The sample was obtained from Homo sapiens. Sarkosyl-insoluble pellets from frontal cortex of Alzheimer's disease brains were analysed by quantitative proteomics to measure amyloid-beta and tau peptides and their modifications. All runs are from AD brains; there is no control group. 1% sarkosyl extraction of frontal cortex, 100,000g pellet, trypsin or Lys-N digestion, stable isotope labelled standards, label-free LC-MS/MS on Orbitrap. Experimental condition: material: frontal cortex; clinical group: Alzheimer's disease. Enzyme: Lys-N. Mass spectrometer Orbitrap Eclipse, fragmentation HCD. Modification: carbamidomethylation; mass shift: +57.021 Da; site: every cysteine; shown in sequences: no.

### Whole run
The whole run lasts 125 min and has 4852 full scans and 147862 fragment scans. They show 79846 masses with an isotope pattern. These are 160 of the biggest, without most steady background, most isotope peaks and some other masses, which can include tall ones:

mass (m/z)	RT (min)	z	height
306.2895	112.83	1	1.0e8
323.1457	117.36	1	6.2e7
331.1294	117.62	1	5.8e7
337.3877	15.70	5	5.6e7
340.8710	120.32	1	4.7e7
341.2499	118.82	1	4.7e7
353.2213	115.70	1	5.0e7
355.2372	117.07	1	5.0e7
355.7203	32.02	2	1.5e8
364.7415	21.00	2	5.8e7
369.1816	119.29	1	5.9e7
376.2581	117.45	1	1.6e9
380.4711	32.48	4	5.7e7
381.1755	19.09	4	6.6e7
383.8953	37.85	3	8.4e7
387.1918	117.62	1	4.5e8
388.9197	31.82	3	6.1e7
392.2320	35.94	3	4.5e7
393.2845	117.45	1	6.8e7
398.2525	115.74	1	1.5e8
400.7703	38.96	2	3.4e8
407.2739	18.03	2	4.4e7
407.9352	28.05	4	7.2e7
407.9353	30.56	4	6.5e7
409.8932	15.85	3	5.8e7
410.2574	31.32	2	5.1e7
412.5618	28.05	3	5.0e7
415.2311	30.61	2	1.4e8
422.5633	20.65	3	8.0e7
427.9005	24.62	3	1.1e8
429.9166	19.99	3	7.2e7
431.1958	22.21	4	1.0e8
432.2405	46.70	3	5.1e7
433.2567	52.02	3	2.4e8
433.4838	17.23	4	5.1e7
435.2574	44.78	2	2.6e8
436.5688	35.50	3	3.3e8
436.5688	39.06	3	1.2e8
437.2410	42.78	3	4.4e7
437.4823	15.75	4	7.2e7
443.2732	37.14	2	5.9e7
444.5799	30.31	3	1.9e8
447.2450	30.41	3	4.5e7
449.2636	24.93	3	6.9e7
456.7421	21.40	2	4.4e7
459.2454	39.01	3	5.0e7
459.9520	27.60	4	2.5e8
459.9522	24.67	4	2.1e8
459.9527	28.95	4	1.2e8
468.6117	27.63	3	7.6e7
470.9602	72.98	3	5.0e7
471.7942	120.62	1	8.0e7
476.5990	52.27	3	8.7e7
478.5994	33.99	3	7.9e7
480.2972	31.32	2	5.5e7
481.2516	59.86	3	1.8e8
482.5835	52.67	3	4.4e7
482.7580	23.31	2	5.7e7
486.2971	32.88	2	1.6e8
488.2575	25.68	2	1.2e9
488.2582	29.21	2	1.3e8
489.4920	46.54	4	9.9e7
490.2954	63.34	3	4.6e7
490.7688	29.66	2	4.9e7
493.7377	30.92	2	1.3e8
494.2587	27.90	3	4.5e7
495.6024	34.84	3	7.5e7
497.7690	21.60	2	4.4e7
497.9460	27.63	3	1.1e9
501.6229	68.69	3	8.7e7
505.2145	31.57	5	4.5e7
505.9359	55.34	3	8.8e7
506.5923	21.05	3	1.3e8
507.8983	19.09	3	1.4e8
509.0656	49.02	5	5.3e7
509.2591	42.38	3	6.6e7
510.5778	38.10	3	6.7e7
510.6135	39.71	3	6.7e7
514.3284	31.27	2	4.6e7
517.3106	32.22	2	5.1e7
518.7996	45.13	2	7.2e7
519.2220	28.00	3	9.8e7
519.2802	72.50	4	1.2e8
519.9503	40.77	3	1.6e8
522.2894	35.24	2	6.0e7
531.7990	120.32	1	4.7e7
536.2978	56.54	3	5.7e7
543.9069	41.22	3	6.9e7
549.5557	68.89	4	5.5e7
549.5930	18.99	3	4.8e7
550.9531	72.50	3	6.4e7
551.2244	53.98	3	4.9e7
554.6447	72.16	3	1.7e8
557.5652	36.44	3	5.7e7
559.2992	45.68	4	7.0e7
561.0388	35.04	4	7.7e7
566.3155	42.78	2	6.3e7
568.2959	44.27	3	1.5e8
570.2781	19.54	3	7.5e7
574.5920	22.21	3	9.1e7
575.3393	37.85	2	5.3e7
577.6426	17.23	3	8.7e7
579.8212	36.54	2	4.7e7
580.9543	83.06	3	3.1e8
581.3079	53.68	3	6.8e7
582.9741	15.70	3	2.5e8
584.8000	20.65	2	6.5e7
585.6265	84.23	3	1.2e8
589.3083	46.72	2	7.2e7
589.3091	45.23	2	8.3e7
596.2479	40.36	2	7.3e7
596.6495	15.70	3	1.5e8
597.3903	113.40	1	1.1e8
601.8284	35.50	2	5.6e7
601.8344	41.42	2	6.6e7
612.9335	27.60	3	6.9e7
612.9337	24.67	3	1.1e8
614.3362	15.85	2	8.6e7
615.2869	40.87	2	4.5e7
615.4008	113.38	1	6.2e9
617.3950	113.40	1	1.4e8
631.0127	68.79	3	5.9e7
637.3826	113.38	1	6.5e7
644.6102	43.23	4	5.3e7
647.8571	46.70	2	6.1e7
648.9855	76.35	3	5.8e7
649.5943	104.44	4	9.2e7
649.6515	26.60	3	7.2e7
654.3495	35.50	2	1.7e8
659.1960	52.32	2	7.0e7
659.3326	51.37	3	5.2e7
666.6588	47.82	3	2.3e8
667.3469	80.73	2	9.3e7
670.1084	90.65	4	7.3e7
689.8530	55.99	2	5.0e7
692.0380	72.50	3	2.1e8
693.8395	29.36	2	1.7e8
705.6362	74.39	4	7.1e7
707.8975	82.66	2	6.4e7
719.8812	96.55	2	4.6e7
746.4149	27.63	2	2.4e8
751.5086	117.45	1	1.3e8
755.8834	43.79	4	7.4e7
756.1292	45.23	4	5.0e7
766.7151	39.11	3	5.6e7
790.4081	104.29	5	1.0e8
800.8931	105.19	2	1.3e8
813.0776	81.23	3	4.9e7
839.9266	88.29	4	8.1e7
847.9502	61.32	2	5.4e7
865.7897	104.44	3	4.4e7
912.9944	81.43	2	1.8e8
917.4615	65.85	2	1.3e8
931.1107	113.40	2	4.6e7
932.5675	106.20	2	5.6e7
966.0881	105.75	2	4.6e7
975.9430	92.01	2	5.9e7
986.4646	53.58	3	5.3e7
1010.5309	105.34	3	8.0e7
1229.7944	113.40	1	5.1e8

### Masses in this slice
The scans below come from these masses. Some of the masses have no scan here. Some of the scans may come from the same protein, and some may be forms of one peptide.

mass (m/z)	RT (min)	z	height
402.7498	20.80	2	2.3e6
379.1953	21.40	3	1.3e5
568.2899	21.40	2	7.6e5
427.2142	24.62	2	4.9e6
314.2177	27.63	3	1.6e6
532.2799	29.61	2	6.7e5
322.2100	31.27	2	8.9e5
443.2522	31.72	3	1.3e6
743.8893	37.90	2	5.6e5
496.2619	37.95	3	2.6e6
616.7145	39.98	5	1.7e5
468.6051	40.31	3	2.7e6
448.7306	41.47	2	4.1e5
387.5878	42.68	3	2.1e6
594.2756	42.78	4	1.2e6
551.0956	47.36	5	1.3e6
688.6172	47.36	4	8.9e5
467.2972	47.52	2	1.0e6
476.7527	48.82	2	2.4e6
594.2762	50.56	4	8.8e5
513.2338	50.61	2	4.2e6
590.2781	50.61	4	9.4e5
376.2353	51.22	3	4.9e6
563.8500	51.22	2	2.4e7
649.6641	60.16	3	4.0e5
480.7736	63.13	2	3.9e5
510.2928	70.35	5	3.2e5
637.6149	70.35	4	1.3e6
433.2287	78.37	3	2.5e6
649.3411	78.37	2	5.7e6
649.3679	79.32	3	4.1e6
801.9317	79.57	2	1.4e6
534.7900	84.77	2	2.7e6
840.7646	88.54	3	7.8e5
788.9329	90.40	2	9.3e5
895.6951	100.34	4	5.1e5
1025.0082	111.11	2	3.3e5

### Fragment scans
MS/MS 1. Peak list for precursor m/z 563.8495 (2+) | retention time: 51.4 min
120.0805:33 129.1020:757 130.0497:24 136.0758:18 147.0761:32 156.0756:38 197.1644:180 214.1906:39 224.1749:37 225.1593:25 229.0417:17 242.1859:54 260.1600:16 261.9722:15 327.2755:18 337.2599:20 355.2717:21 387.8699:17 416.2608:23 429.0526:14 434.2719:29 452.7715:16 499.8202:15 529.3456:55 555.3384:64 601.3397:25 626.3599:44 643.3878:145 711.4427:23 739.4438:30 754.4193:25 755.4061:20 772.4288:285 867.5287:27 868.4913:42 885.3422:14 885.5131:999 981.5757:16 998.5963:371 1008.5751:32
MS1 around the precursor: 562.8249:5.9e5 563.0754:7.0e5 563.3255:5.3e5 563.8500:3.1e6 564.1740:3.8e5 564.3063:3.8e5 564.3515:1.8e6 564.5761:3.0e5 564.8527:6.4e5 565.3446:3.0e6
Match: KILENLRLQ [firm]
From: Creatine kinase U-type, mitochondrial (CKMT1A, P12532) (or a close relative)
Assigned peaks:
130.0497	y1-NH3
147.0761	y1
214.1906	a2
224.1749	b2-H2O
225.1593	b2-NH3
242.1859	b2
260.1600	y2
327.2755	a3
337.2599	b3-H2O
355.2717	b3
416.2608	y3
434.2719	b7^2
529.3456	y4
555.3384	p-NH3^2
626.3599	y5-NH3
643.3878	y5
711.4427	b6
754.4193	y6-H2O
755.4061	y6-NH3
772.4288	y6
868.4913	y7-NH3
885.5131	y7
981.5757	y8-NH3
998.5963	y8

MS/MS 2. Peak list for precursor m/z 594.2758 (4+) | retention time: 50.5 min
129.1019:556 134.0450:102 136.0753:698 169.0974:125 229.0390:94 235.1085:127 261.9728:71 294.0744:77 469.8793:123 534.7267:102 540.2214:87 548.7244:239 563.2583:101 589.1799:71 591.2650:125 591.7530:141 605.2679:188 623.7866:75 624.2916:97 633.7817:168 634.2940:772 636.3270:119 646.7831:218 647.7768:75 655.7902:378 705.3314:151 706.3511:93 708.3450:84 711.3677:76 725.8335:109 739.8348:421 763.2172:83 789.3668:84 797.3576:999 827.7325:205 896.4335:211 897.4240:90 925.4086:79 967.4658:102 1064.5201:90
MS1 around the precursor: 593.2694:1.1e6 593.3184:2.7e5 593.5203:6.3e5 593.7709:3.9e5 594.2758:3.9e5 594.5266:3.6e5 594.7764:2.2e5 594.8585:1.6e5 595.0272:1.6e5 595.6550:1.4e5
Match: KHNNCM[+15.9949]ASHLTPAVYARLCD [firm]
From: Creatine kinase U-type, mitochondrial (CKMT1A, P12532)
Assigned peaks:
134.0450	y1
136.0753	imm(Y)
169.0974	int. PA
235.1085	int. YA
294.0744	y2
469.8793	b12^3
548.7244	b9^2
563.2583	y4
605.2679	b10^2
634.2940	y5
646.7831	b11-H2O^2
655.7902	b11^2
739.8348	b13^2
789.3668	b14^2
797.3576	y6
896.4335	y7
897.4240	b16-H2O^2
967.4658	y8
1064.5201	y9

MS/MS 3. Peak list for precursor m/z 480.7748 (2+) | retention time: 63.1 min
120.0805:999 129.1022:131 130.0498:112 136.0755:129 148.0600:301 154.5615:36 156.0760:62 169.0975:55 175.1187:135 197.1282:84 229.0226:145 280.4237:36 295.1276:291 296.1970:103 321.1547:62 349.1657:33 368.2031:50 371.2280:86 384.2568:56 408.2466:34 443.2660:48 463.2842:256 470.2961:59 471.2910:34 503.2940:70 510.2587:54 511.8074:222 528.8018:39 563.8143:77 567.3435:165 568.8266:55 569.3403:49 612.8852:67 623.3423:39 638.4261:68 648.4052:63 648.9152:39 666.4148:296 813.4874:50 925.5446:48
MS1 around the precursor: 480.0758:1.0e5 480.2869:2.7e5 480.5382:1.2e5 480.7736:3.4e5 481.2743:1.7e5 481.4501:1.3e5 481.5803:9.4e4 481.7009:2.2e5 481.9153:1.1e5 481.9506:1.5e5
Match: KLEPVVFE [good]
From: Stromal membrane-associated protein 2 (SMAP2, Q8WU79)
Assigned peaks:
120.0805	imm(F)
130.0498	y1-H2O
148.0600	y1
197.1282	int. PV
295.1276	y2
296.1970	int. PVV
371.2280	b3
443.2660	int. PVVF
567.3435	b5
648.4052	b6-H2O
666.4148	b6
813.4874	b7

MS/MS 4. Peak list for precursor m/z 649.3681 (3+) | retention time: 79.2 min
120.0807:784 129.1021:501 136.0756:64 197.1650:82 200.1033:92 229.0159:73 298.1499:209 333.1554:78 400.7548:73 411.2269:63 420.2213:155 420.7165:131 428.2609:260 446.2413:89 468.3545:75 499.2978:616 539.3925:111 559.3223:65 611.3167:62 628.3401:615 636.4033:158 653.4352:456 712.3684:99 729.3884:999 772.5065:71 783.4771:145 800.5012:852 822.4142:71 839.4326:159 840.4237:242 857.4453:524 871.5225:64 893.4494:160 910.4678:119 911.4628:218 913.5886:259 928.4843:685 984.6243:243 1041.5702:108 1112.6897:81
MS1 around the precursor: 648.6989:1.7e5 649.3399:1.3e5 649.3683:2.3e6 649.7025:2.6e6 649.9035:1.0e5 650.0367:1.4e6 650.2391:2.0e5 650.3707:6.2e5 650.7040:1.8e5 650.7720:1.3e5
Match: KAQMFAERLAKRNRRA [tentative]
From: Probable ATP-dependent RNA helicase DDX27 (DDX27, Q96GQ7), if the peptide is right
Assigned peaks:
120.0807	imm(F)
400.7548	y6^2
783.4771	y6-NH3
800.5012	y6
871.5225	y7
984.6243	y8

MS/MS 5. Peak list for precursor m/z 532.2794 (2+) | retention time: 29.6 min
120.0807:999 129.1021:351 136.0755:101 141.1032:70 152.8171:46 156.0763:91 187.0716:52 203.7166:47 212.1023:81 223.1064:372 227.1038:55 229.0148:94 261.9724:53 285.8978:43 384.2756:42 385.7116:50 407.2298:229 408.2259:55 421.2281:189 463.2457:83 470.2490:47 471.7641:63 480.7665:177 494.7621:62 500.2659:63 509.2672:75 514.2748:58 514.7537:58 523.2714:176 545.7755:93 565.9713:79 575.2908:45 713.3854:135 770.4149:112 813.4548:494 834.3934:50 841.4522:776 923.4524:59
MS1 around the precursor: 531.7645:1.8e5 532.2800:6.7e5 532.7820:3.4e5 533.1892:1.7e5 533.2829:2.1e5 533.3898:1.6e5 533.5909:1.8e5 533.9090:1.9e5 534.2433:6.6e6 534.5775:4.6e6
Match: KRELGEGAFG [good]
From: BDNF/NT-3 growth factors receptor (NTRK2, Q16620) (or a close relative)
Assigned peaks:
120.0807	imm(F)
187.0716	int. GE
223.1064	y2
385.7116	b7^2
421.2281	b8^2
494.7621	b9^2
523.2714	p-H2O^2
713.3854	b6
770.4149	b7
813.4548	a8
841.4522	b8

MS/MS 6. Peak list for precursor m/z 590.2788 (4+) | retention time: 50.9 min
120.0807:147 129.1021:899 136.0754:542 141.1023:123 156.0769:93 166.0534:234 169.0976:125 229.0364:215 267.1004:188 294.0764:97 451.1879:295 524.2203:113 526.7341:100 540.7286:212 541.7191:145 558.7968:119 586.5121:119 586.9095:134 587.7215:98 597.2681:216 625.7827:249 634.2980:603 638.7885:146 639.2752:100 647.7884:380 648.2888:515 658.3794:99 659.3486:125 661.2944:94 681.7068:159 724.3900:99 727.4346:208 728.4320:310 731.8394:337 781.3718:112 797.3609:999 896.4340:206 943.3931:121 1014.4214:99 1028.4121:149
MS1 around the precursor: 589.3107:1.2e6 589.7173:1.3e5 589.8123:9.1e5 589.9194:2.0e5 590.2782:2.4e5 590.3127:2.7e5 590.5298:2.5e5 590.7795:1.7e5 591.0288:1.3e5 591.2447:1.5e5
Compared with scan 2, this peptide measures about 15.99 Da lighter. Shared peaks include scan 2's y2, y5, y6 and y7. Shifted by that mass, divided by the ion's charge: that scan's b9^2 to 540.7286, b10^2 to 597.2681, b11^2 to 647.7884, b13^2 to 731.8394, b14^2 to 781.3718.
Match: KHNNCMASHLTPAVYARLCD [good]
From: Creatine kinase U-type, mitochondrial (CKMT1A, P12532)
Assigned peaks:
136.0754	imm(Y)
141.1023	int. PA-CO
169.0976	int. PA
294.0764	y2
540.7286	b9^2
597.2681	b10^2
634.2980	y5
638.7885	b11-H2O^2
639.2752	b11-NH3^2
647.7884	b11^2
648.2888	b11^2 M+1
731.8394	b13^2
781.3718	b14^2
797.3609	y6
896.4340	y7
943.3931	b8

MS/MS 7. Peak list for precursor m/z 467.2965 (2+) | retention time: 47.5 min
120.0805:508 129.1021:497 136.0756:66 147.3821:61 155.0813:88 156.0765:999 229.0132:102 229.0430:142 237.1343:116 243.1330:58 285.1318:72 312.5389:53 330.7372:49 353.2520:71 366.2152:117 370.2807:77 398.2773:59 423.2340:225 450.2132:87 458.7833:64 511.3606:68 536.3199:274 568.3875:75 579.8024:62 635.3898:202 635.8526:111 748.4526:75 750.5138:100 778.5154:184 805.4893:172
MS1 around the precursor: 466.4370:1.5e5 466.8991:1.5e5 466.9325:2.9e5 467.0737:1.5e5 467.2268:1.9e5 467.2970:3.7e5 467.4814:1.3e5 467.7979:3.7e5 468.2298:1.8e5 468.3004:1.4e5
Match: KGLVLGPIH [firm]
From: Amino acid transporter heavy chain SLC3A2 (SLC3A2, P08195)
Assigned peaks:
155.0813	int. GP
156.0765	y1
366.2152	y3
370.2807	a4
398.2773	b4
423.2340	y4
458.7833	p-NH3^2
511.3606	b5
536.3199	y5
568.3875	b6
635.3898	y6
778.5154	b8
805.4893	y8

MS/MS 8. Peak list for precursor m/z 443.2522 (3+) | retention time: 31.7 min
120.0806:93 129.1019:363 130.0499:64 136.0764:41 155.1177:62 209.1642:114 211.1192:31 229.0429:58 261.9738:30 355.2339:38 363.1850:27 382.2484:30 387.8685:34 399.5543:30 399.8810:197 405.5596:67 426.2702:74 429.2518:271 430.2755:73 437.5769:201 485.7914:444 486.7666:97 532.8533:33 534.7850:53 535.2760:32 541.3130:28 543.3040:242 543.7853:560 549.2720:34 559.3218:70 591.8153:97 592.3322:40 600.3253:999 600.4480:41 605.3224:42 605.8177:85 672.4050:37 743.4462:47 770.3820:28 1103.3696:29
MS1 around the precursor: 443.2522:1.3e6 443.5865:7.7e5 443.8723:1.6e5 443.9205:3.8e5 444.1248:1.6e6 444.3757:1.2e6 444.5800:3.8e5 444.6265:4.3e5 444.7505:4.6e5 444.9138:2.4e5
Match: KNDARALEAARI [firm]
From: Complex III assembly factor LYRM7 (LYRM7, Q5U5X0)
Assigned peaks:
430.2755	y4
437.5769	p-NH3^3
485.7914	y9^2
543.3040	y10^2
559.3218	y5
591.8153	y11-NH3^2
600.3253	y11^2
672.4050	y6

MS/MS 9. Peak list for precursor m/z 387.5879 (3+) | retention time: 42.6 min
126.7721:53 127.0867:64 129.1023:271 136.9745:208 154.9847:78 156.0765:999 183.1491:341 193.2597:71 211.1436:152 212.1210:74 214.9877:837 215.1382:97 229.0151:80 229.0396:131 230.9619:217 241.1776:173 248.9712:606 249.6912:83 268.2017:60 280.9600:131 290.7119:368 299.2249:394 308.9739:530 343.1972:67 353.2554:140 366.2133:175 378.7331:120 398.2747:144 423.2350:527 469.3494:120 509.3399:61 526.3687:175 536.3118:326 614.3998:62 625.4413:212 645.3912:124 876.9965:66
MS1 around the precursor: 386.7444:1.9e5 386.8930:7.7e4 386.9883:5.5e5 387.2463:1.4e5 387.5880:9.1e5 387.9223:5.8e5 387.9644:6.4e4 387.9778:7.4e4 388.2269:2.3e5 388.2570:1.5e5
Relative to scan 7, this peptide measures about 227.16 Da heavier. The peaks in common include that scan's y1, y3, y4 and y5. Shifted by that mass: that scan's b4 to 625.4413 (b6 here).
Match: KVKGLVLGPIH [firm]
From: Amino acid transporter heavy chain SLC3A2 (SLC3A2, P08195)
Assigned peaks:
156.0765	y1
211.1436	b2-NH3
212.1210	y4^2
366.2133	y3
398.2747	b8^2
423.2350	y4
509.3399	b5-NH3
526.3687	b5
536.3118	y5
625.4413	b6

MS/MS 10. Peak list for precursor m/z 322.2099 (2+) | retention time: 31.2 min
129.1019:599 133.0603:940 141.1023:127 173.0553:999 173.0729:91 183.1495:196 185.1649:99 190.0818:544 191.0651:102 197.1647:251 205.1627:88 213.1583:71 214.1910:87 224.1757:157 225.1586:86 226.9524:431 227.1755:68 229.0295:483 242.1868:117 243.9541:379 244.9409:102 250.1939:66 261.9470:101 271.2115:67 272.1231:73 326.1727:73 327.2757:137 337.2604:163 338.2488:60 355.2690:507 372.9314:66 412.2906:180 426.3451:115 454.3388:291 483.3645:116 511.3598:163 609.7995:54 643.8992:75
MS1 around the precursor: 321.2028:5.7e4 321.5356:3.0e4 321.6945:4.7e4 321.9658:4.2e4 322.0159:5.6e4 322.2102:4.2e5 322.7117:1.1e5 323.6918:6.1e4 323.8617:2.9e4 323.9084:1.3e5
Match: LKLVGGG [tentative]
Assigned peaks:
133.0603	y2
190.0818	y3
214.1910	a2
224.1757	b2-H2O
225.1586	b2-NH3
242.1868	b2
327.2757	a3
337.2604	b3-H2O
355.2690	b3
426.3451	a4
454.3388	b4
483.3645	a5
511.3598	b5

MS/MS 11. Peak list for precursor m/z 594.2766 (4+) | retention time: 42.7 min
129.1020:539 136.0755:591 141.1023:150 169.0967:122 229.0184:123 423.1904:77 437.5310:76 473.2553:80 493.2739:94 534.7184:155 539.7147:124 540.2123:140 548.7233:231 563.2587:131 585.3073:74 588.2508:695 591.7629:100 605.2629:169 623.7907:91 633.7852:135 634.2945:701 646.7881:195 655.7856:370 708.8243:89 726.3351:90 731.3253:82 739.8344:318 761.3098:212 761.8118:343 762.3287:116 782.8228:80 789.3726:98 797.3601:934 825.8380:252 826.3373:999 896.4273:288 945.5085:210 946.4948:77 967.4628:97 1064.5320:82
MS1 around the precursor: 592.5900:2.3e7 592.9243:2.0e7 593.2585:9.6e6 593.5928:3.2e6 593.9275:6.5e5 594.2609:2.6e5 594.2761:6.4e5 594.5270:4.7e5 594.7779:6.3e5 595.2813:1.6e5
The same precursor as scan 2, but 8 min earlier. The peaks in common include that scan's b13^2, b14^2, y4, y5, y6, y7, y8 and y9.
Match: KHNNCM[+15.9949]ASHLTPAVYARLCD [good]
From: Creatine kinase U-type, mitochondrial (CKMT1A, P12532)
Assigned peaks:
136.0755	imm(Y)
141.1023	int. PA-CO
169.0967	int. PA
437.5310	b11^3
539.7147	b9-H2O^2
540.2123	b9-NH3^2
548.7233	b9^2
563.2587	y4
605.2629	b10^2
634.2945	y5
646.7881	b11-H2O^2
655.7856	b11^2
731.3253	b13-NH3^2
739.8344	b13^2
789.3726	b14^2
797.3601	y6
896.4273	y7
967.4628	y8
1064.5320	y9

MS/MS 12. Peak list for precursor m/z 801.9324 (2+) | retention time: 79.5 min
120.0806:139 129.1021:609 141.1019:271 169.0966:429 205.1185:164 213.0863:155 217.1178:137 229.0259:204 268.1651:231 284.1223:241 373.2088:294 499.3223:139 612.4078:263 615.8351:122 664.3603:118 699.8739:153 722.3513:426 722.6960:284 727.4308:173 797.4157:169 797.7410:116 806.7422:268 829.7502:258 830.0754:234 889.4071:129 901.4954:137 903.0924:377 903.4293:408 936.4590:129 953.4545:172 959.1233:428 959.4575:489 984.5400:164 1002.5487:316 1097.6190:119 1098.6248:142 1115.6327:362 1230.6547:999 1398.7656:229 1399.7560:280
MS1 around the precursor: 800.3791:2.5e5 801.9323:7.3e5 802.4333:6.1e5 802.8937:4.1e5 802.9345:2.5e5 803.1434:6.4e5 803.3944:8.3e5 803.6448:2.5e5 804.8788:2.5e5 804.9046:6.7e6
Match: KGSLLIDSSTIDPAVS [firm]
From: 3-hydroxyisobutyrate dehydrogenase, mitochondrial (HIBADH, P31937)
Assigned peaks:
169.0966	b2-NH3
205.1185	y2
213.0863	int. DP
268.1651	int. PAV
284.1223	int. DPA
373.2088	y4
499.3223	b5
612.4078	b6
615.8351	b12^2
664.3603	b13^2
699.8739	b14^2
727.4308	b7
901.4954	b9
984.5400	b10-H2O
1002.5487	b10
1097.6190	b11-H2O
1098.6248	b11-NH3
1115.6327	b11
1230.6547	b12
1398.7656	b14
1399.7560	y14-H2O

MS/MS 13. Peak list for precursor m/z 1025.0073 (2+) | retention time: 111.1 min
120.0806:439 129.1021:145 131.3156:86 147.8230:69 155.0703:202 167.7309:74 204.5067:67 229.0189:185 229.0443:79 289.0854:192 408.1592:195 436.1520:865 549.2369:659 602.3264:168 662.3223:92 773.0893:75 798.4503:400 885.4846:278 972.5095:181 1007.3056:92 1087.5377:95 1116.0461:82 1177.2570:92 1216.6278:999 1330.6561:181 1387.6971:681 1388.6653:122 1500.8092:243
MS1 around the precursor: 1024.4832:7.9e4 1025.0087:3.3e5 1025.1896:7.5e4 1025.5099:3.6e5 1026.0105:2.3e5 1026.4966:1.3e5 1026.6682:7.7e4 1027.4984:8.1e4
Match: [+42.0106]-MDFLLGNPFSSPVGQRIE [firm]
From: Target of Myb1 membrane trafficking protein (TOM1, O60784)
Assigned peaks:
120.0806	imm(F)
289.0854	b2
408.1592	a3
436.1520	b3
549.2369	b4
602.3264	y5
662.3223	b5
798.4503	y7
885.4846	y8
972.5095	y9
1216.6278	y11
1330.6561	y12
1387.6971	y13
1500.8092	y14

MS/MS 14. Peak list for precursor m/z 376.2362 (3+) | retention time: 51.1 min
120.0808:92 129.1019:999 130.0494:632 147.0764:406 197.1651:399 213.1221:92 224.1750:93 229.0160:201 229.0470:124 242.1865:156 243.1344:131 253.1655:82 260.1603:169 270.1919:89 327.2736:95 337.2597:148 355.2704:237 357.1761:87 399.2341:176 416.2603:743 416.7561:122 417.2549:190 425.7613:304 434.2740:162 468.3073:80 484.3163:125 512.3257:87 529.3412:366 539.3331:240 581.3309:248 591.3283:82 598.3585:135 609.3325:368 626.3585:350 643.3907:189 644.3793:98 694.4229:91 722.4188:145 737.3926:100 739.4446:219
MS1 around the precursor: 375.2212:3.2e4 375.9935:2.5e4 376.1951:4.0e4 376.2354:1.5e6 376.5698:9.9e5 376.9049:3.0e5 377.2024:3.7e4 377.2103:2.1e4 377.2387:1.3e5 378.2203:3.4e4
Same neutral mass as scan 1, in a different charge state and at about the same time. Shared peaks include scan 1's b2, b3, b7^2, y1, y2, y3, y4 and y5.
Match: KILENLRLQ [firm]
From: Creatine kinase U-type, mitochondrial (CKMT1A, P12532) (or a close relative)
Assigned peaks:
130.0494	y1-NH3
147.0764	y1
224.1750	b2-H2O
242.1865	b2
243.1344	y2-NH3
260.1603	y2
270.1919	int. LR
327.2736	a3
337.2597	b3-H2O
355.2704	b3
357.1761	int. LEN
399.2341	y3-NH3
416.2603	y3
425.7613	b7-NH3^2
434.2740	b7^2
484.3163	b4
512.3257	y4-NH3
529.3412	y4
581.3309	b5-NH3
598.3585	b5
626.3585	y5-NH3
643.3907	y5
694.4229	b6-NH3

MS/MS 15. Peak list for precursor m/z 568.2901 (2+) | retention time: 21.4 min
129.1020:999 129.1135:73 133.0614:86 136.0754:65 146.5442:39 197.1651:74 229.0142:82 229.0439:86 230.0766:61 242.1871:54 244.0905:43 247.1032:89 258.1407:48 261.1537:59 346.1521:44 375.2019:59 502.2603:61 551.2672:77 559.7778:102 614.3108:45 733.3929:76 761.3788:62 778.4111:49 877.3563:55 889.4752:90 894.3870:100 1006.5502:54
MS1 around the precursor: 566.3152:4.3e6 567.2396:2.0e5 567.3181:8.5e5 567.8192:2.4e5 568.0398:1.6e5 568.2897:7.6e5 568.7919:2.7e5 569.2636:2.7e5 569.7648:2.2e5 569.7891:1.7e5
Match: KINEEFKNN [firm]
From: Complex III assembly factor LYRM7 (LYRM7, Q5U5X0)
Assigned peaks:
133.0614	y1
230.0766	y2-NH3
242.1871	b2
247.1032	y2
375.2019	y3
502.2603	b8^2
559.7778	p-NH3^2
614.3108	b5
761.3788	b6
877.3563	y7-NH3
889.4752	b7
894.3870	y7

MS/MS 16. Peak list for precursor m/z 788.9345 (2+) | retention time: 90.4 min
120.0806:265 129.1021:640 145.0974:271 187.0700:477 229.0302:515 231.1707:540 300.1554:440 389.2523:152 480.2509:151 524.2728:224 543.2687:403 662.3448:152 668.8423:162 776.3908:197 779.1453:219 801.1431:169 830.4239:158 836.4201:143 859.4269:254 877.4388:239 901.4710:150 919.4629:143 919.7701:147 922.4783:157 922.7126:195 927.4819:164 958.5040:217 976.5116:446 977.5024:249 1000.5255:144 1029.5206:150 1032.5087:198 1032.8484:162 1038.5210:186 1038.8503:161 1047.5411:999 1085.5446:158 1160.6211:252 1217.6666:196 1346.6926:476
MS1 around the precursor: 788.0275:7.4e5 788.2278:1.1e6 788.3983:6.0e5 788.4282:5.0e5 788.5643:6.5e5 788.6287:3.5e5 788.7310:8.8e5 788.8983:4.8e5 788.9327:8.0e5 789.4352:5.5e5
Match: KFISADQSVALGELV [firm]
From: Heat shock 70 kDa protein 12A (HSPA12A, O43301)
Assigned peaks:
120.0806	imm(F)
187.0700	int. AD
231.1707	y2
300.1554	int. LGE
389.2523	b3
480.2509	b9-NH3^2
524.2728	b10^2
662.3448	b6
859.4269	b8-H2O
877.4388	b8
958.5040	b9-H2O
976.5116	b9
1029.5206	b10-H2O
1047.5411	b10
1160.6211	b11
1217.6666	b12
1346.6926	b13

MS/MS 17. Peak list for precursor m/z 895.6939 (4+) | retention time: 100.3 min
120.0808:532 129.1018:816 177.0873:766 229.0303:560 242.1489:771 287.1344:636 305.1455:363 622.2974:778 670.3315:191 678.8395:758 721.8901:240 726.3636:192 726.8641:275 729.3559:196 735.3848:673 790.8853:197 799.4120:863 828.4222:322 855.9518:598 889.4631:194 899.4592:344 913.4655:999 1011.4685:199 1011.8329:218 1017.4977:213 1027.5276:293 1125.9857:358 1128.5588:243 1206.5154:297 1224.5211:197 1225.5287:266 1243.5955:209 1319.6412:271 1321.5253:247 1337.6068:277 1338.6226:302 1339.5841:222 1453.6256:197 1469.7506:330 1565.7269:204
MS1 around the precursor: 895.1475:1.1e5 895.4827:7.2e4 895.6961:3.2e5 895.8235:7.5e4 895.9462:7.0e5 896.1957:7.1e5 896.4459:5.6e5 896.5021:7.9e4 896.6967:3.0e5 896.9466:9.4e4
Match: KNQKDDVAQTDLLQIDPNFGSKEDFDSLLQSA [good]
From: Amino acid transporter heavy chain SLC3A2 (SLC3A2, P08195)
Assigned peaks:
120.0808	imm(F)
177.0873	y2
242.1489	int. LQ
287.1344	y3-H2O
305.1455	y3
622.2974	b11^2
670.3315	y12^2
678.8395	b12^2
726.3636	b13-H2O^2
726.8641	b13-NH3^2
729.3559	b6
735.3848	b13^2
790.8853	b14-NH3^2
799.4120	b14^2
828.4222	b7
855.9518	b15^2
899.4592	b8
913.4655	b16^2
1027.5276	b9
1128.5588	b10
1243.5955	b11
1469.7506	b13

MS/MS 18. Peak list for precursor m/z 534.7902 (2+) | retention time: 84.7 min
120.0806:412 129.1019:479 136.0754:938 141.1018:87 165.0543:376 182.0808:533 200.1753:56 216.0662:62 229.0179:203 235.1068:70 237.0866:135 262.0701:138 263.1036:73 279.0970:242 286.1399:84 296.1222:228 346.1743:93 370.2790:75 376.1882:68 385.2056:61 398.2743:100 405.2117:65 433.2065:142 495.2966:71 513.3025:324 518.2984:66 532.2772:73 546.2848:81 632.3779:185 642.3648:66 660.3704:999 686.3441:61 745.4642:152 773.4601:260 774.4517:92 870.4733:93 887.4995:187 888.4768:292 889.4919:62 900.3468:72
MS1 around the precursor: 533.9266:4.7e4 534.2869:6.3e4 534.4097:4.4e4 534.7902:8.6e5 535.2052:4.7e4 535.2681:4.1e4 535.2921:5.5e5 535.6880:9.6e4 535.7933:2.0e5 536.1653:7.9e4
Match: KVGIDFLNY [firm]
From: Heat shock 70 kDa protein 12A (HSPA12A, O43301)
Assigned peaks:
120.0806	imm(F)
136.0754	imm(Y)
182.0808	y1
200.1753	a2
235.1068	int. DF-CO
263.1036	int. DF
279.0970	y2-NH3
286.1399	int. GID
296.1222	y2
370.2790	a4
376.1882	int. IDF
385.2056	int. VGID
398.2743	b4
433.2065	int. GIDF
495.2966	b5-H2O
513.3025	b5
632.3779	a6
642.3648	b6-H2O
660.3704	b6
745.4642	a7
773.4601	b7
870.4733	b8-NH3
887.4995	b8

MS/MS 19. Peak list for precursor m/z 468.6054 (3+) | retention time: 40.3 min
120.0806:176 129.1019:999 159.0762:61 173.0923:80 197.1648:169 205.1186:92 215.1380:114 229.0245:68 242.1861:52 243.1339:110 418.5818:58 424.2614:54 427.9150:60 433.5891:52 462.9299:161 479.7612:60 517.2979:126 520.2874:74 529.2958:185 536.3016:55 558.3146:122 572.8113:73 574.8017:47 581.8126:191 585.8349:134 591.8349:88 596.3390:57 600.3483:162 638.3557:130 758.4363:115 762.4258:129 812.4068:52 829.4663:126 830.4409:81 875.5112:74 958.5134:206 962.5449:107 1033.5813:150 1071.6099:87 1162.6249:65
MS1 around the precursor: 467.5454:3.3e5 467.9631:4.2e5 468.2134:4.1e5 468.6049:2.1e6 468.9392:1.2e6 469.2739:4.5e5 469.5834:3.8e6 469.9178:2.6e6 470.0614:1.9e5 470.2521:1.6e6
Match: KIEASLCRIKVS [firm]
From: Guanine nucleotide-binding protein G(I)/G(S)/G(O) subunit gamma-3 (GNG3, P63215)
Assigned peaks:
159.0762	int. AS
205.1186	y2
215.1380	y4-NH3^2
242.1861	b2
243.1339	int. IE
424.2614	b4-H2O
462.9299	p-NH3^3
479.7612	b8^2
517.2979	y9^2
529.2958	b5
536.3016	b9^2
558.3146	int. CRIK
572.8113	y10-H2O^2
581.8126	y10^2
591.8349	b10-NH3^2
600.3483	b10^2
638.3557	y11^2
762.4258	y6
875.5112	y7
958.5134	b8
962.5449	y8
1033.5813	y9
1071.6099	b9
1162.6249	y10

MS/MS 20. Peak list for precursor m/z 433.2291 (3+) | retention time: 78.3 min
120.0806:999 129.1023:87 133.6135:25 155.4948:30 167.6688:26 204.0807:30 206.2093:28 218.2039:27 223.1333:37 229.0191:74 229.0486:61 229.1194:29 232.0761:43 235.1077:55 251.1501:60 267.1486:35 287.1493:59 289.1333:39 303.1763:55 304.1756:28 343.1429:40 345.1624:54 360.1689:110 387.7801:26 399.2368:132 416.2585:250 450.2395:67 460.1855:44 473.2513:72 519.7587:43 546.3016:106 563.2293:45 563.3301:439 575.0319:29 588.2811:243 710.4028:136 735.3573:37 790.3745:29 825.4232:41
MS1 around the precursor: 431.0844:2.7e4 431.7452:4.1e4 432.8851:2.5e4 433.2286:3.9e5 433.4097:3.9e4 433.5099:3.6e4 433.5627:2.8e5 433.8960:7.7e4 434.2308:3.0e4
Match: KCALDFFRQI [firm]
From: NADH dehydrogenase [ubiquinone] 1 alpha subcomplex subunit 8 (NDUFA8, P51970)
Assigned peaks:
120.0806	imm(F)
204.0807	int. CA-CO
229.1194	int. LD
232.0761	int. CA
289.1333	b2
304.1756	int. FR
343.1429	b3-NH3
360.1689	b3
399.2368	y3-NH3
416.2585	y3
460.1855	int. CALD
473.2513	b4
519.7587	b8^2
546.3016	y4-NH3
563.3301	y4
588.2811	b5
710.4028	y5
735.3573	b6
825.4232	y6

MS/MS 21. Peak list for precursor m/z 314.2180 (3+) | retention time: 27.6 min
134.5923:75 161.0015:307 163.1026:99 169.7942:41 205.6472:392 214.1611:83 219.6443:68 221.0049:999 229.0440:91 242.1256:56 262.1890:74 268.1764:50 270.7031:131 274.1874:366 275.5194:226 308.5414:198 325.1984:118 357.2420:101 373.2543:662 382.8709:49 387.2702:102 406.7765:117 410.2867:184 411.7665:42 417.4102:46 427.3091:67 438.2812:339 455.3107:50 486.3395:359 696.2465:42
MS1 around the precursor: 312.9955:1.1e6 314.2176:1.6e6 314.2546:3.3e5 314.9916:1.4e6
Match: KRGLLVRV [good]
From: Amine oxidase [flavin-containing] B (MAOB, P27338)
Assigned peaks:
134.5923	b2-NH3^2
163.1026	b3-NH3^2
219.6443	b4-NH3^2
268.1764	b2-NH3
274.1874	y2
308.5414	p-NH3^3
325.1984	b3-NH3
373.2543	y3
406.7765	y7^2
438.2812	b4-NH3
455.3107	b4
486.3395	y4

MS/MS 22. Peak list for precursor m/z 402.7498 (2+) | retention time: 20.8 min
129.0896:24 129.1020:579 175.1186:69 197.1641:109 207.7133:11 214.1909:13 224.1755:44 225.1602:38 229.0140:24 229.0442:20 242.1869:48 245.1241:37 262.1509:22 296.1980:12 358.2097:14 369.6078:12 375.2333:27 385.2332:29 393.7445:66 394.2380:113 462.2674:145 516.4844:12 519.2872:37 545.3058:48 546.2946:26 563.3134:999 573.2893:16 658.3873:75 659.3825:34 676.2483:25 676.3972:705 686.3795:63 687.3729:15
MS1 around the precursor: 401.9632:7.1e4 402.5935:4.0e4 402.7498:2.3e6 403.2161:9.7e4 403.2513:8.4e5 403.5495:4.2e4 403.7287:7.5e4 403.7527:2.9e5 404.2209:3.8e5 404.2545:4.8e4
Match: KLTSLSR [firm]
From: BDNF/NT-3 growth factors receptor (NTRK2, Q16620)
Assigned peaks:
175.1186	y1
214.1909	a2
224.1755	b2-H2O
225.1602	b2-NH3
242.1869	b2
245.1241	y2-NH3
262.1509	y2
358.2097	y3-NH3
375.2333	y3
393.7445	p-H2O^2
394.2380	p-NH3^2
462.2674	y4
545.3058	y5-H2O
563.3134	y5
658.3873	y6-H2O
676.3972	y6

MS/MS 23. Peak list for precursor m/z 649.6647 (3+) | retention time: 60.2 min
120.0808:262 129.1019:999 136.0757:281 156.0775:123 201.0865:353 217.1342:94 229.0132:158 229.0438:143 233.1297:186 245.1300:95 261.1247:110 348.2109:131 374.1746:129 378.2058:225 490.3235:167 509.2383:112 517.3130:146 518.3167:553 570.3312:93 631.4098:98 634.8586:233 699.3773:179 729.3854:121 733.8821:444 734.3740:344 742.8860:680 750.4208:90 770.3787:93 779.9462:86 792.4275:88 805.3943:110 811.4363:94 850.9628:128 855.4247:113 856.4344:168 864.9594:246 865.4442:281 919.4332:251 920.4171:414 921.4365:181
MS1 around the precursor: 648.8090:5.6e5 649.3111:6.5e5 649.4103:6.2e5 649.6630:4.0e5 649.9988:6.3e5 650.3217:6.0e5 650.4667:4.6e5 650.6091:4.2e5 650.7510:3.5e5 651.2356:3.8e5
Match: KAQTGPLRSSLEESPFEA [good]
From: Magnesium-dependent phosphatase 1 (MDP1, Q86V88)
Assigned peaks:
120.0808	imm(F)
201.0865	y2-H2O
374.1746	int. PFE
570.3312	b11^2
634.8586	b12^2
699.3773	b13^2
733.8821	b14-H2O^2
734.3740	b14-NH3^2
742.8860	b14^2
856.4344	b16-NH3^2
864.9594	b16^2
865.4442	y16-H2O^2
921.4365	y8

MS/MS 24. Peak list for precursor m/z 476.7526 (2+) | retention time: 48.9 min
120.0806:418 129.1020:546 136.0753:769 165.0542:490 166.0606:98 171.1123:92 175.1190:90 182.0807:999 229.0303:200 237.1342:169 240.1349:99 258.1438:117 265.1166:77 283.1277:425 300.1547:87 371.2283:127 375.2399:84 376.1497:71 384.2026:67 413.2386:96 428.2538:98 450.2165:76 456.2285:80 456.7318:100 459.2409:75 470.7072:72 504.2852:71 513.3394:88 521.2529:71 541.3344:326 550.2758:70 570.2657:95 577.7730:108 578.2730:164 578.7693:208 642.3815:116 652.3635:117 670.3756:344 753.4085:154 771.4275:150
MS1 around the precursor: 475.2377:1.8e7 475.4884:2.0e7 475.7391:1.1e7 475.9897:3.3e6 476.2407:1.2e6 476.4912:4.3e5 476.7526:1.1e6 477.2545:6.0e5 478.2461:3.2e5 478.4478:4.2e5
Match: KELGLETY [fair]; or KELGIETY [speculative]
From: Amine oxidase [flavin-containing] B (MAOB, P27338) (or a close relative)
Assigned peaks (best match):
136.0753	imm(Y)
171.1123	int. LG
182.0807	y1
240.1349	b2-H2O
258.1438	b2
265.1166	y2-H2O
283.1277	y2
300.1547	int. ELG
371.2283	b3
413.2386	int. ELGL
428.2538	b4
513.3394	a5
541.3344	b5
642.3815	a6
652.3635	b6-H2O
670.3756	b6
753.4085	b7-H2O
771.4275	b7

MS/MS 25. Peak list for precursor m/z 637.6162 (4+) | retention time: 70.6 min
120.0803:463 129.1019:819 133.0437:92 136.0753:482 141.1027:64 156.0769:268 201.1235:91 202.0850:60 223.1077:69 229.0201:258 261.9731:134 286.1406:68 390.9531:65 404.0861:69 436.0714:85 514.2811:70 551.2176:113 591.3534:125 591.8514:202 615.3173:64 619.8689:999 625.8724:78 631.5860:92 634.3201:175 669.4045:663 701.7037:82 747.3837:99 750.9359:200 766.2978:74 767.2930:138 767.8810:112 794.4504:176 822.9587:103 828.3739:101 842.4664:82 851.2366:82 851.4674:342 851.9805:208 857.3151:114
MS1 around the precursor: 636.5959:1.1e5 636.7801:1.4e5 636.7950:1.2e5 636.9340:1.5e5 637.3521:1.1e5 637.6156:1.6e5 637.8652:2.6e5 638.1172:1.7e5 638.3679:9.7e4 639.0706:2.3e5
Match: KVKYVDLGGSYVGPTQNRILRLA [good]
From: Amine oxidase [flavin-containing] B (MAOB, P27338)
Assigned peaks:
136.0753	imm(Y)
286.1406	int. DLG
591.3534	y10^2
619.8689	y11^2
669.4045	y12^2
750.9359	y13^2
794.4504	y14^2
822.9587	y15^2
842.4664	y16-H2O^2
851.4674	y16^2

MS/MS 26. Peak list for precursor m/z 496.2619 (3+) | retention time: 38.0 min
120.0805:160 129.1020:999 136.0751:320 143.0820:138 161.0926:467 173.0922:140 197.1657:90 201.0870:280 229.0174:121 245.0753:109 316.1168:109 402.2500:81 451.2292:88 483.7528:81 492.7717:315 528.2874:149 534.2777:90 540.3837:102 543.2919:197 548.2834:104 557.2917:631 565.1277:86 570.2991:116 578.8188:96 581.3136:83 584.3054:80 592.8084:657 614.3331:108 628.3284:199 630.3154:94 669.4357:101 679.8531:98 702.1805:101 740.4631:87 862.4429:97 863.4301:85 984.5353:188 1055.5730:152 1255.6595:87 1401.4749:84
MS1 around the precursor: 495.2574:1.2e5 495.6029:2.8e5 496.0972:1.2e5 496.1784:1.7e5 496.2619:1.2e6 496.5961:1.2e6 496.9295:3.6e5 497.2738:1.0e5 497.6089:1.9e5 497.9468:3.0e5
Match: KIKVAEDEAEAAAAA [firm]
From: Amino acid transporter heavy chain SLC3A2 (SLC3A2, P08195)
Assigned peaks:
143.0820	y2-H2O
161.0926	y2
173.0922	int. AE-CO
201.0870	int. AE
245.0753	int. ED
492.7717	b9^2
540.3837	b5
548.2834	b10-H2O^2
557.2917	b10^2
584.3054	b11-NH3^2
592.8084	b11^2
628.3284	b12^2
669.4357	b6
679.8531	y14^2
984.5353	b9
1255.6595	b12

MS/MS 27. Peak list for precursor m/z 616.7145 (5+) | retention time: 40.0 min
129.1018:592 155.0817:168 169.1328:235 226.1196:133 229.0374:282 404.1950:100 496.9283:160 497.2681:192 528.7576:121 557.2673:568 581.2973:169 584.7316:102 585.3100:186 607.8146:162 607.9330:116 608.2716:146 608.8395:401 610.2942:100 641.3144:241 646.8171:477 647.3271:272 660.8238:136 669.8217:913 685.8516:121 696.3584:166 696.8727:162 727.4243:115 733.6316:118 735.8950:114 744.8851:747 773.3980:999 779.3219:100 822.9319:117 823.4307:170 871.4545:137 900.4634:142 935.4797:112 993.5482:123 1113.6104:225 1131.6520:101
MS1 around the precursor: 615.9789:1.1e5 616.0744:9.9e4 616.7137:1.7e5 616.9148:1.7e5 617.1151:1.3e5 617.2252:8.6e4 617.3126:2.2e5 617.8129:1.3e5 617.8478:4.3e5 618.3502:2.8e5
Match: KSGDRGETGPAGPAGPVGPVGARGPAGPQGPRGD [good]
From: Collagen alpha-1(I) chain (COL1A1, P02452)
Assigned peaks:
155.0817	int. GP
226.1196	int. PQ
404.1950	b13^3
496.9283	y16^3
528.7576	b11^2
557.2673	b12^2
581.2973	y19^3
641.3144	b14^2
646.8171	y14^2
660.8238	b15-H2O^2
669.8217	b15^2
696.3584	y15^2
735.8950	y16-H2O^2
744.8851	y16^2
773.3980	y17^2
822.9319	y18^2
823.4307	y18^2 M+1
871.4545	y19^2
935.4797	y21^2

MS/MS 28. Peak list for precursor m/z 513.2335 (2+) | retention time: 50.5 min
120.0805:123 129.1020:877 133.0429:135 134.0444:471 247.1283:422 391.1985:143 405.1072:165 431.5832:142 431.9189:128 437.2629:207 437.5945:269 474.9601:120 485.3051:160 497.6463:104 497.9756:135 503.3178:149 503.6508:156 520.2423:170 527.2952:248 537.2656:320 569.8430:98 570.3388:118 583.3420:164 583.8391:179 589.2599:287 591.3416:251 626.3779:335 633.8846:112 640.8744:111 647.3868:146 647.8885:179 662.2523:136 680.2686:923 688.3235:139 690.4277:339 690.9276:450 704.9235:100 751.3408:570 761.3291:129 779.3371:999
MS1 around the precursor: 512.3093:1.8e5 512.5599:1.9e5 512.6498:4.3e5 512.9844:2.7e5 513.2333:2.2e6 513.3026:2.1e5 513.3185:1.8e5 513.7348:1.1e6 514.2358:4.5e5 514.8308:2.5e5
Match: KFDECVLD [firm]
From: NADH dehydrogenase [ubiquinone] 1 alpha subcomplex subunit 8 (NDUFA8, P51970)
Assigned peaks:
120.0805	imm(F)
133.0429	imm(C(cam))
134.0444	y1
247.1283	y2
391.1985	b3
405.1072	int. DEC
520.2423	b4
662.2523	b5-H2O
680.2686	b5
751.3408	a6
761.3291	b6-H2O
779.3371	b6

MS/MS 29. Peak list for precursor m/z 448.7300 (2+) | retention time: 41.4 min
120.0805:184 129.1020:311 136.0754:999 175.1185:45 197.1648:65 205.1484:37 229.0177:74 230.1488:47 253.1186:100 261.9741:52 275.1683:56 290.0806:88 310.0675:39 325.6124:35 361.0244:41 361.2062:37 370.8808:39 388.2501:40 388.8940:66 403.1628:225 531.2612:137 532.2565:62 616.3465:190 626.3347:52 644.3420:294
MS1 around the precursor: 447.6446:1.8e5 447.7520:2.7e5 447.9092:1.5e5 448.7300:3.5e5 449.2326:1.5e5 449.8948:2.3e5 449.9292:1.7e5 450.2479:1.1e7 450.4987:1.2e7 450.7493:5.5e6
Match: KCLELFS [speculative]; or KLCELYA [speculative]; or KICELYA [speculative]
Assigned peaks (best match):
120.0805	imm(F)
253.1186	y2
403.1628	int. CLE
531.2612	b4
616.3465	a5
626.3347	b5-H2O
644.3420	b5

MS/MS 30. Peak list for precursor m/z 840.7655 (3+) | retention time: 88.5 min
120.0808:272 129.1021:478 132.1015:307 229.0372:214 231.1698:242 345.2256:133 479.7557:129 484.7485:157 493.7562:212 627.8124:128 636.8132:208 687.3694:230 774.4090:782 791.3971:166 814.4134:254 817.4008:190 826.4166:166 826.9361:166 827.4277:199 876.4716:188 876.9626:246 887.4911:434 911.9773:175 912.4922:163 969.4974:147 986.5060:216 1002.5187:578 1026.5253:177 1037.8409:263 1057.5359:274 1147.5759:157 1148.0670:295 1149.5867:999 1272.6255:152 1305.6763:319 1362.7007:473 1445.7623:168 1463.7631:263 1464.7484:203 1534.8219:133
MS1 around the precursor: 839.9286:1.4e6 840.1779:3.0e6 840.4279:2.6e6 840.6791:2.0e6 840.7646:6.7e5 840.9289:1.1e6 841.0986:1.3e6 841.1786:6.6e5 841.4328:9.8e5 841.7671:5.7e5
Match: [+43.0058]-KRGTGGVDTAATGGVFDISNLDRLG [speculative]; or K[+43.0058]RGTGGVDTAATGGVFDISNLDRLG [speculative]
From: Creatine kinase U-type, mitochondrial (CKMT1A, P12532), if the peptide is right
Assigned peaks (best match):
120.0808	imm(F)
345.2256	y3
484.7485	b10-H2O^2
493.7562	b10^2
627.8124	b14-H2O^2
636.8132	b14^2
687.3694	y6
774.4090	y7
814.4134	b8
817.4008	b17^2
887.4911	y8
986.5060	b10
1002.5187	y9
1057.5359	b11
1149.5867	y10
1272.6255	b14
1305.6763	y12
1362.7007	y13

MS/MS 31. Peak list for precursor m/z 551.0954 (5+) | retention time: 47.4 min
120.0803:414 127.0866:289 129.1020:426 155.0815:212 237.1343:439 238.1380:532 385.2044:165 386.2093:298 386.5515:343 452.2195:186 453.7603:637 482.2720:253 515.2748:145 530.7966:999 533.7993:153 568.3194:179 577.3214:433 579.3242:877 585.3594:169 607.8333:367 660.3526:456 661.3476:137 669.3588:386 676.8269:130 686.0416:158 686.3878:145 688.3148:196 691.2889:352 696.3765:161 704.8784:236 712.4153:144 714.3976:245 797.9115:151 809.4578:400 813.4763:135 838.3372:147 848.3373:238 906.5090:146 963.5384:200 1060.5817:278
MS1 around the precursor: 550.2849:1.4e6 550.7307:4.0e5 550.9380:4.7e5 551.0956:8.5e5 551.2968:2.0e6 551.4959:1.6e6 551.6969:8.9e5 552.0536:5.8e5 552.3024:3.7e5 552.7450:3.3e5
Match: KAADRLPNLSSPSAEGPPGPPSGPAPRK [good]
From: Target of Myb1 membrane trafficking protein (TOM1, O60784)
Assigned peaks:
127.0866	b3-H2O^2
129.1020	y1-H2O
155.0815	int. GP
238.1380	y7^3
385.2044	int. LSSP
386.2093	b4
386.5515	y12^3
453.7603	y9^2
482.2720	y10^2
530.7966	y11^2
533.7993	b10^2
568.3194	b11-H2O^2
577.3214	b11^2
579.3242	y12^2
607.8333	y13^2
660.3526	b13-H2O^2
669.3588	b13^2
696.3765	b14-NH3^2
704.8784	b14^2
712.4153	y7
797.9115	b16^2
809.4578	y8
906.5090	y9
963.5384	y10
1060.5817	y11

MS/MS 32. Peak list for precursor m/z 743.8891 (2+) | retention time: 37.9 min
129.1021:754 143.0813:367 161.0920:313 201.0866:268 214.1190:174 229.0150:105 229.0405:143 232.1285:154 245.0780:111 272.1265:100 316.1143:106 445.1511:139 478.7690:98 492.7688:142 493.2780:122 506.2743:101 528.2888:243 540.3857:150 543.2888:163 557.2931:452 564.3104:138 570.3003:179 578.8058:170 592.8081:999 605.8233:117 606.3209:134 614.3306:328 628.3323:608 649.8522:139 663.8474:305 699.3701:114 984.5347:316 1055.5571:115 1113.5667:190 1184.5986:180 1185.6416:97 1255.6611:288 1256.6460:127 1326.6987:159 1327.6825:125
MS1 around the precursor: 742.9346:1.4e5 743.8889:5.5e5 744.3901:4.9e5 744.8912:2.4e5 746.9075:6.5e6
Same neutral mass as scan 26, in a different charge state and at about the same time. Recurring here: that scan's b5, b9, b9^2, b10^2, b11^2, b12, b12^2 and y2.
Match: KIKVAEDEAEAAAAA [firm]
From: Amino acid transporter heavy chain SLC3A2 (SLC3A2, P08195)
Assigned peaks:
143.0813	y2-H2O
161.0920	y2
201.0866	int. AE
214.1190	y3-H2O
232.1285	y3
245.0780	int. ED
316.1143	int. AED
492.7688	b9^2
540.3857	b5
557.2931	b10^2
592.8081	b11^2
628.3323	b12^2
663.8474	b13^2
699.3701	b14^2
984.5347	b9
1113.5667	b10
1184.5986	b11
1255.6611	b12
1326.6987	b13

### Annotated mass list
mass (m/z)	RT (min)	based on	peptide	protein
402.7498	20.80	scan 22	KLTSLSR	NTRK2
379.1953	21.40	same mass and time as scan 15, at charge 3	KINEEFKNN	LYRM7
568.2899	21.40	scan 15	KINEEFKNN	LYRM7
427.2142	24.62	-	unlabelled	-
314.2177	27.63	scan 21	KRGLLVRV	MAOB
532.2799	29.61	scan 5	KRELGEGAFG	NTRK2 (or a close relative)
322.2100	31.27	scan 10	LKLVGGG (uncertain)	-
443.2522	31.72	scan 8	KNDARALEAARI	LYRM7
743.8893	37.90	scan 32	KIKVAEDEAEAAAAA	SLC3A2
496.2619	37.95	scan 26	KIKVAEDEAEAAAAA	SLC3A2
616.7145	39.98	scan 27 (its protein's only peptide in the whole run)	KSGDRGETGPAGPAGPVGPVGARGPAGPQGPRGD	COL1A1 (rests on one peptide)
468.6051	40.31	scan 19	KIEASLCRIKVS	GNG3
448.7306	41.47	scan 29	KCLELFS (only a guess)	-
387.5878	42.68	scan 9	KVKGLVLGPIH	SLC3A2
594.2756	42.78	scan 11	KHNNCM[+15.9949]ASHLTPAVYARLCD	CKMT1A
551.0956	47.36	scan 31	KAADRLPNLSSPSAEGPPGPPSGPAPRK	TOM1
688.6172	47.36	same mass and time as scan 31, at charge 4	KAADRLPNLSSPSAEGPPGPPSGPAPRK	TOM1
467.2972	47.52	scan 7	KGLVLGPIH	SLC3A2
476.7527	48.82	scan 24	KELGLETY (I or L uncertain)	MAOB (or a close relative)
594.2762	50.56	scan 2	KHNNCM[+15.9949]ASHLTPAVYARLCD	CKMT1A
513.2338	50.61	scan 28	KFDECVLD	NDUFA8
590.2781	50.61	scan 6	KHNNCMASHLTPAVYARLCD	CKMT1A
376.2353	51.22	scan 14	KILENLRLQ	CKMT1A (or a close relative)
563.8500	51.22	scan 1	KILENLRLQ	CKMT1A (or a close relative)
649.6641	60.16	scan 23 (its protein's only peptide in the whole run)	KAQTGPLRSSLEESPFEA	MDP1 (rests on one peptide)
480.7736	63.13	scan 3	KLEPVVFE	SMAP2
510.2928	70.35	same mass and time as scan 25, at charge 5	KVKYVDLGGSYVGPTQNRILRLA	MAOB
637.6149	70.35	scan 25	KVKYVDLGGSYVGPTQNRILRLA	MAOB
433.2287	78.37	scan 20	KCALDFFRQI	NDUFA8
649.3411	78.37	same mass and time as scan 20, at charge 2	KCALDFFRQI	NDUFA8
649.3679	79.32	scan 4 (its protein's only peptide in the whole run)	KAQMFAERLAKRNRRA (uncertain)	DDX27, if the peptide is right (rests on one peptide)
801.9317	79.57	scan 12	KGSLLIDSSTIDPAVS	HIBADH
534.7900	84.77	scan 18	KVGIDFLNY	HSPA12A
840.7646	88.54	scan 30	[+43.0058]-KRGTGGVDTAATGGVFDISNLDRLG (only a guess)	CKMT1A, if the peptide is right
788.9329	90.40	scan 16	KFISADQSVALGELV	HSPA12A
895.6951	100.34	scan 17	KNQKDDVAQTDLLQIDPNFGSKEDFDSLLQSA	SLC3A2
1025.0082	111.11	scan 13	[+42.0106]-MDFLLGNPFSSPVGQRIE	TOM1

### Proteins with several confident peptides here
- Scans 1, 2, 6, 11 and 14: 2 peptides of Creatine kinase U-type, mitochondrial (CKMT1A, P12532). These scans cover residues 58-77 and 343-351 of its 417 residues. 1 of the peptides could also come from a close relative. Scan 30 may belong here too.
- Scans 5 and 22: 2 peptides of BDNF/NT-3 growth factors receptor (NTRK2, Q16620). These scans cover residues 126-132 and 541-550 of its 822 residues. 1 of the peptides could also come from a close relative.
- Scans 7, 9, 17, 26 and 32: 4 peptides of Amino acid transporter heavy chain SLC3A2 (SLC3A2, P08195). These scans cover residues 145-159 and 255-297 of its 630 residues.
- Scans 8 and 15: 2 peptides of Complex III assembly factor LYRM7 (LYRM7, Q5U5X0). These scans cover residues 23-43 of its 104 residues.
- Scans 13 and 31: 2 peptides of Target of Myb1 membrane trafficking protein (TOM1, O60784). These scans cover residues 1-18 and 452-479 of its 492 residues.
- Scans 16 and 18: 2 peptides of Heat shock 70 kDa protein 12A (HSPA12A, O43301). These scans cover residues 570-584 and 667-675 of its 675 residues.
- Scans 20 and 28: 2 peptides of NADH dehydrogenase [ubiquinone] 1 alpha subcomplex subunit 8 (NDUFA8, P51970). These scans cover residues 65-74 and 106-113 of its 172 residues.
- Scans 21, 24 and 25: 3 peptides of Amine oxidase [flavin-containing] B (MAOB, P27338). These scans cover residues 50-80 and 513-520 of its 520 residues. 1 of the peptides could also come from a close relative.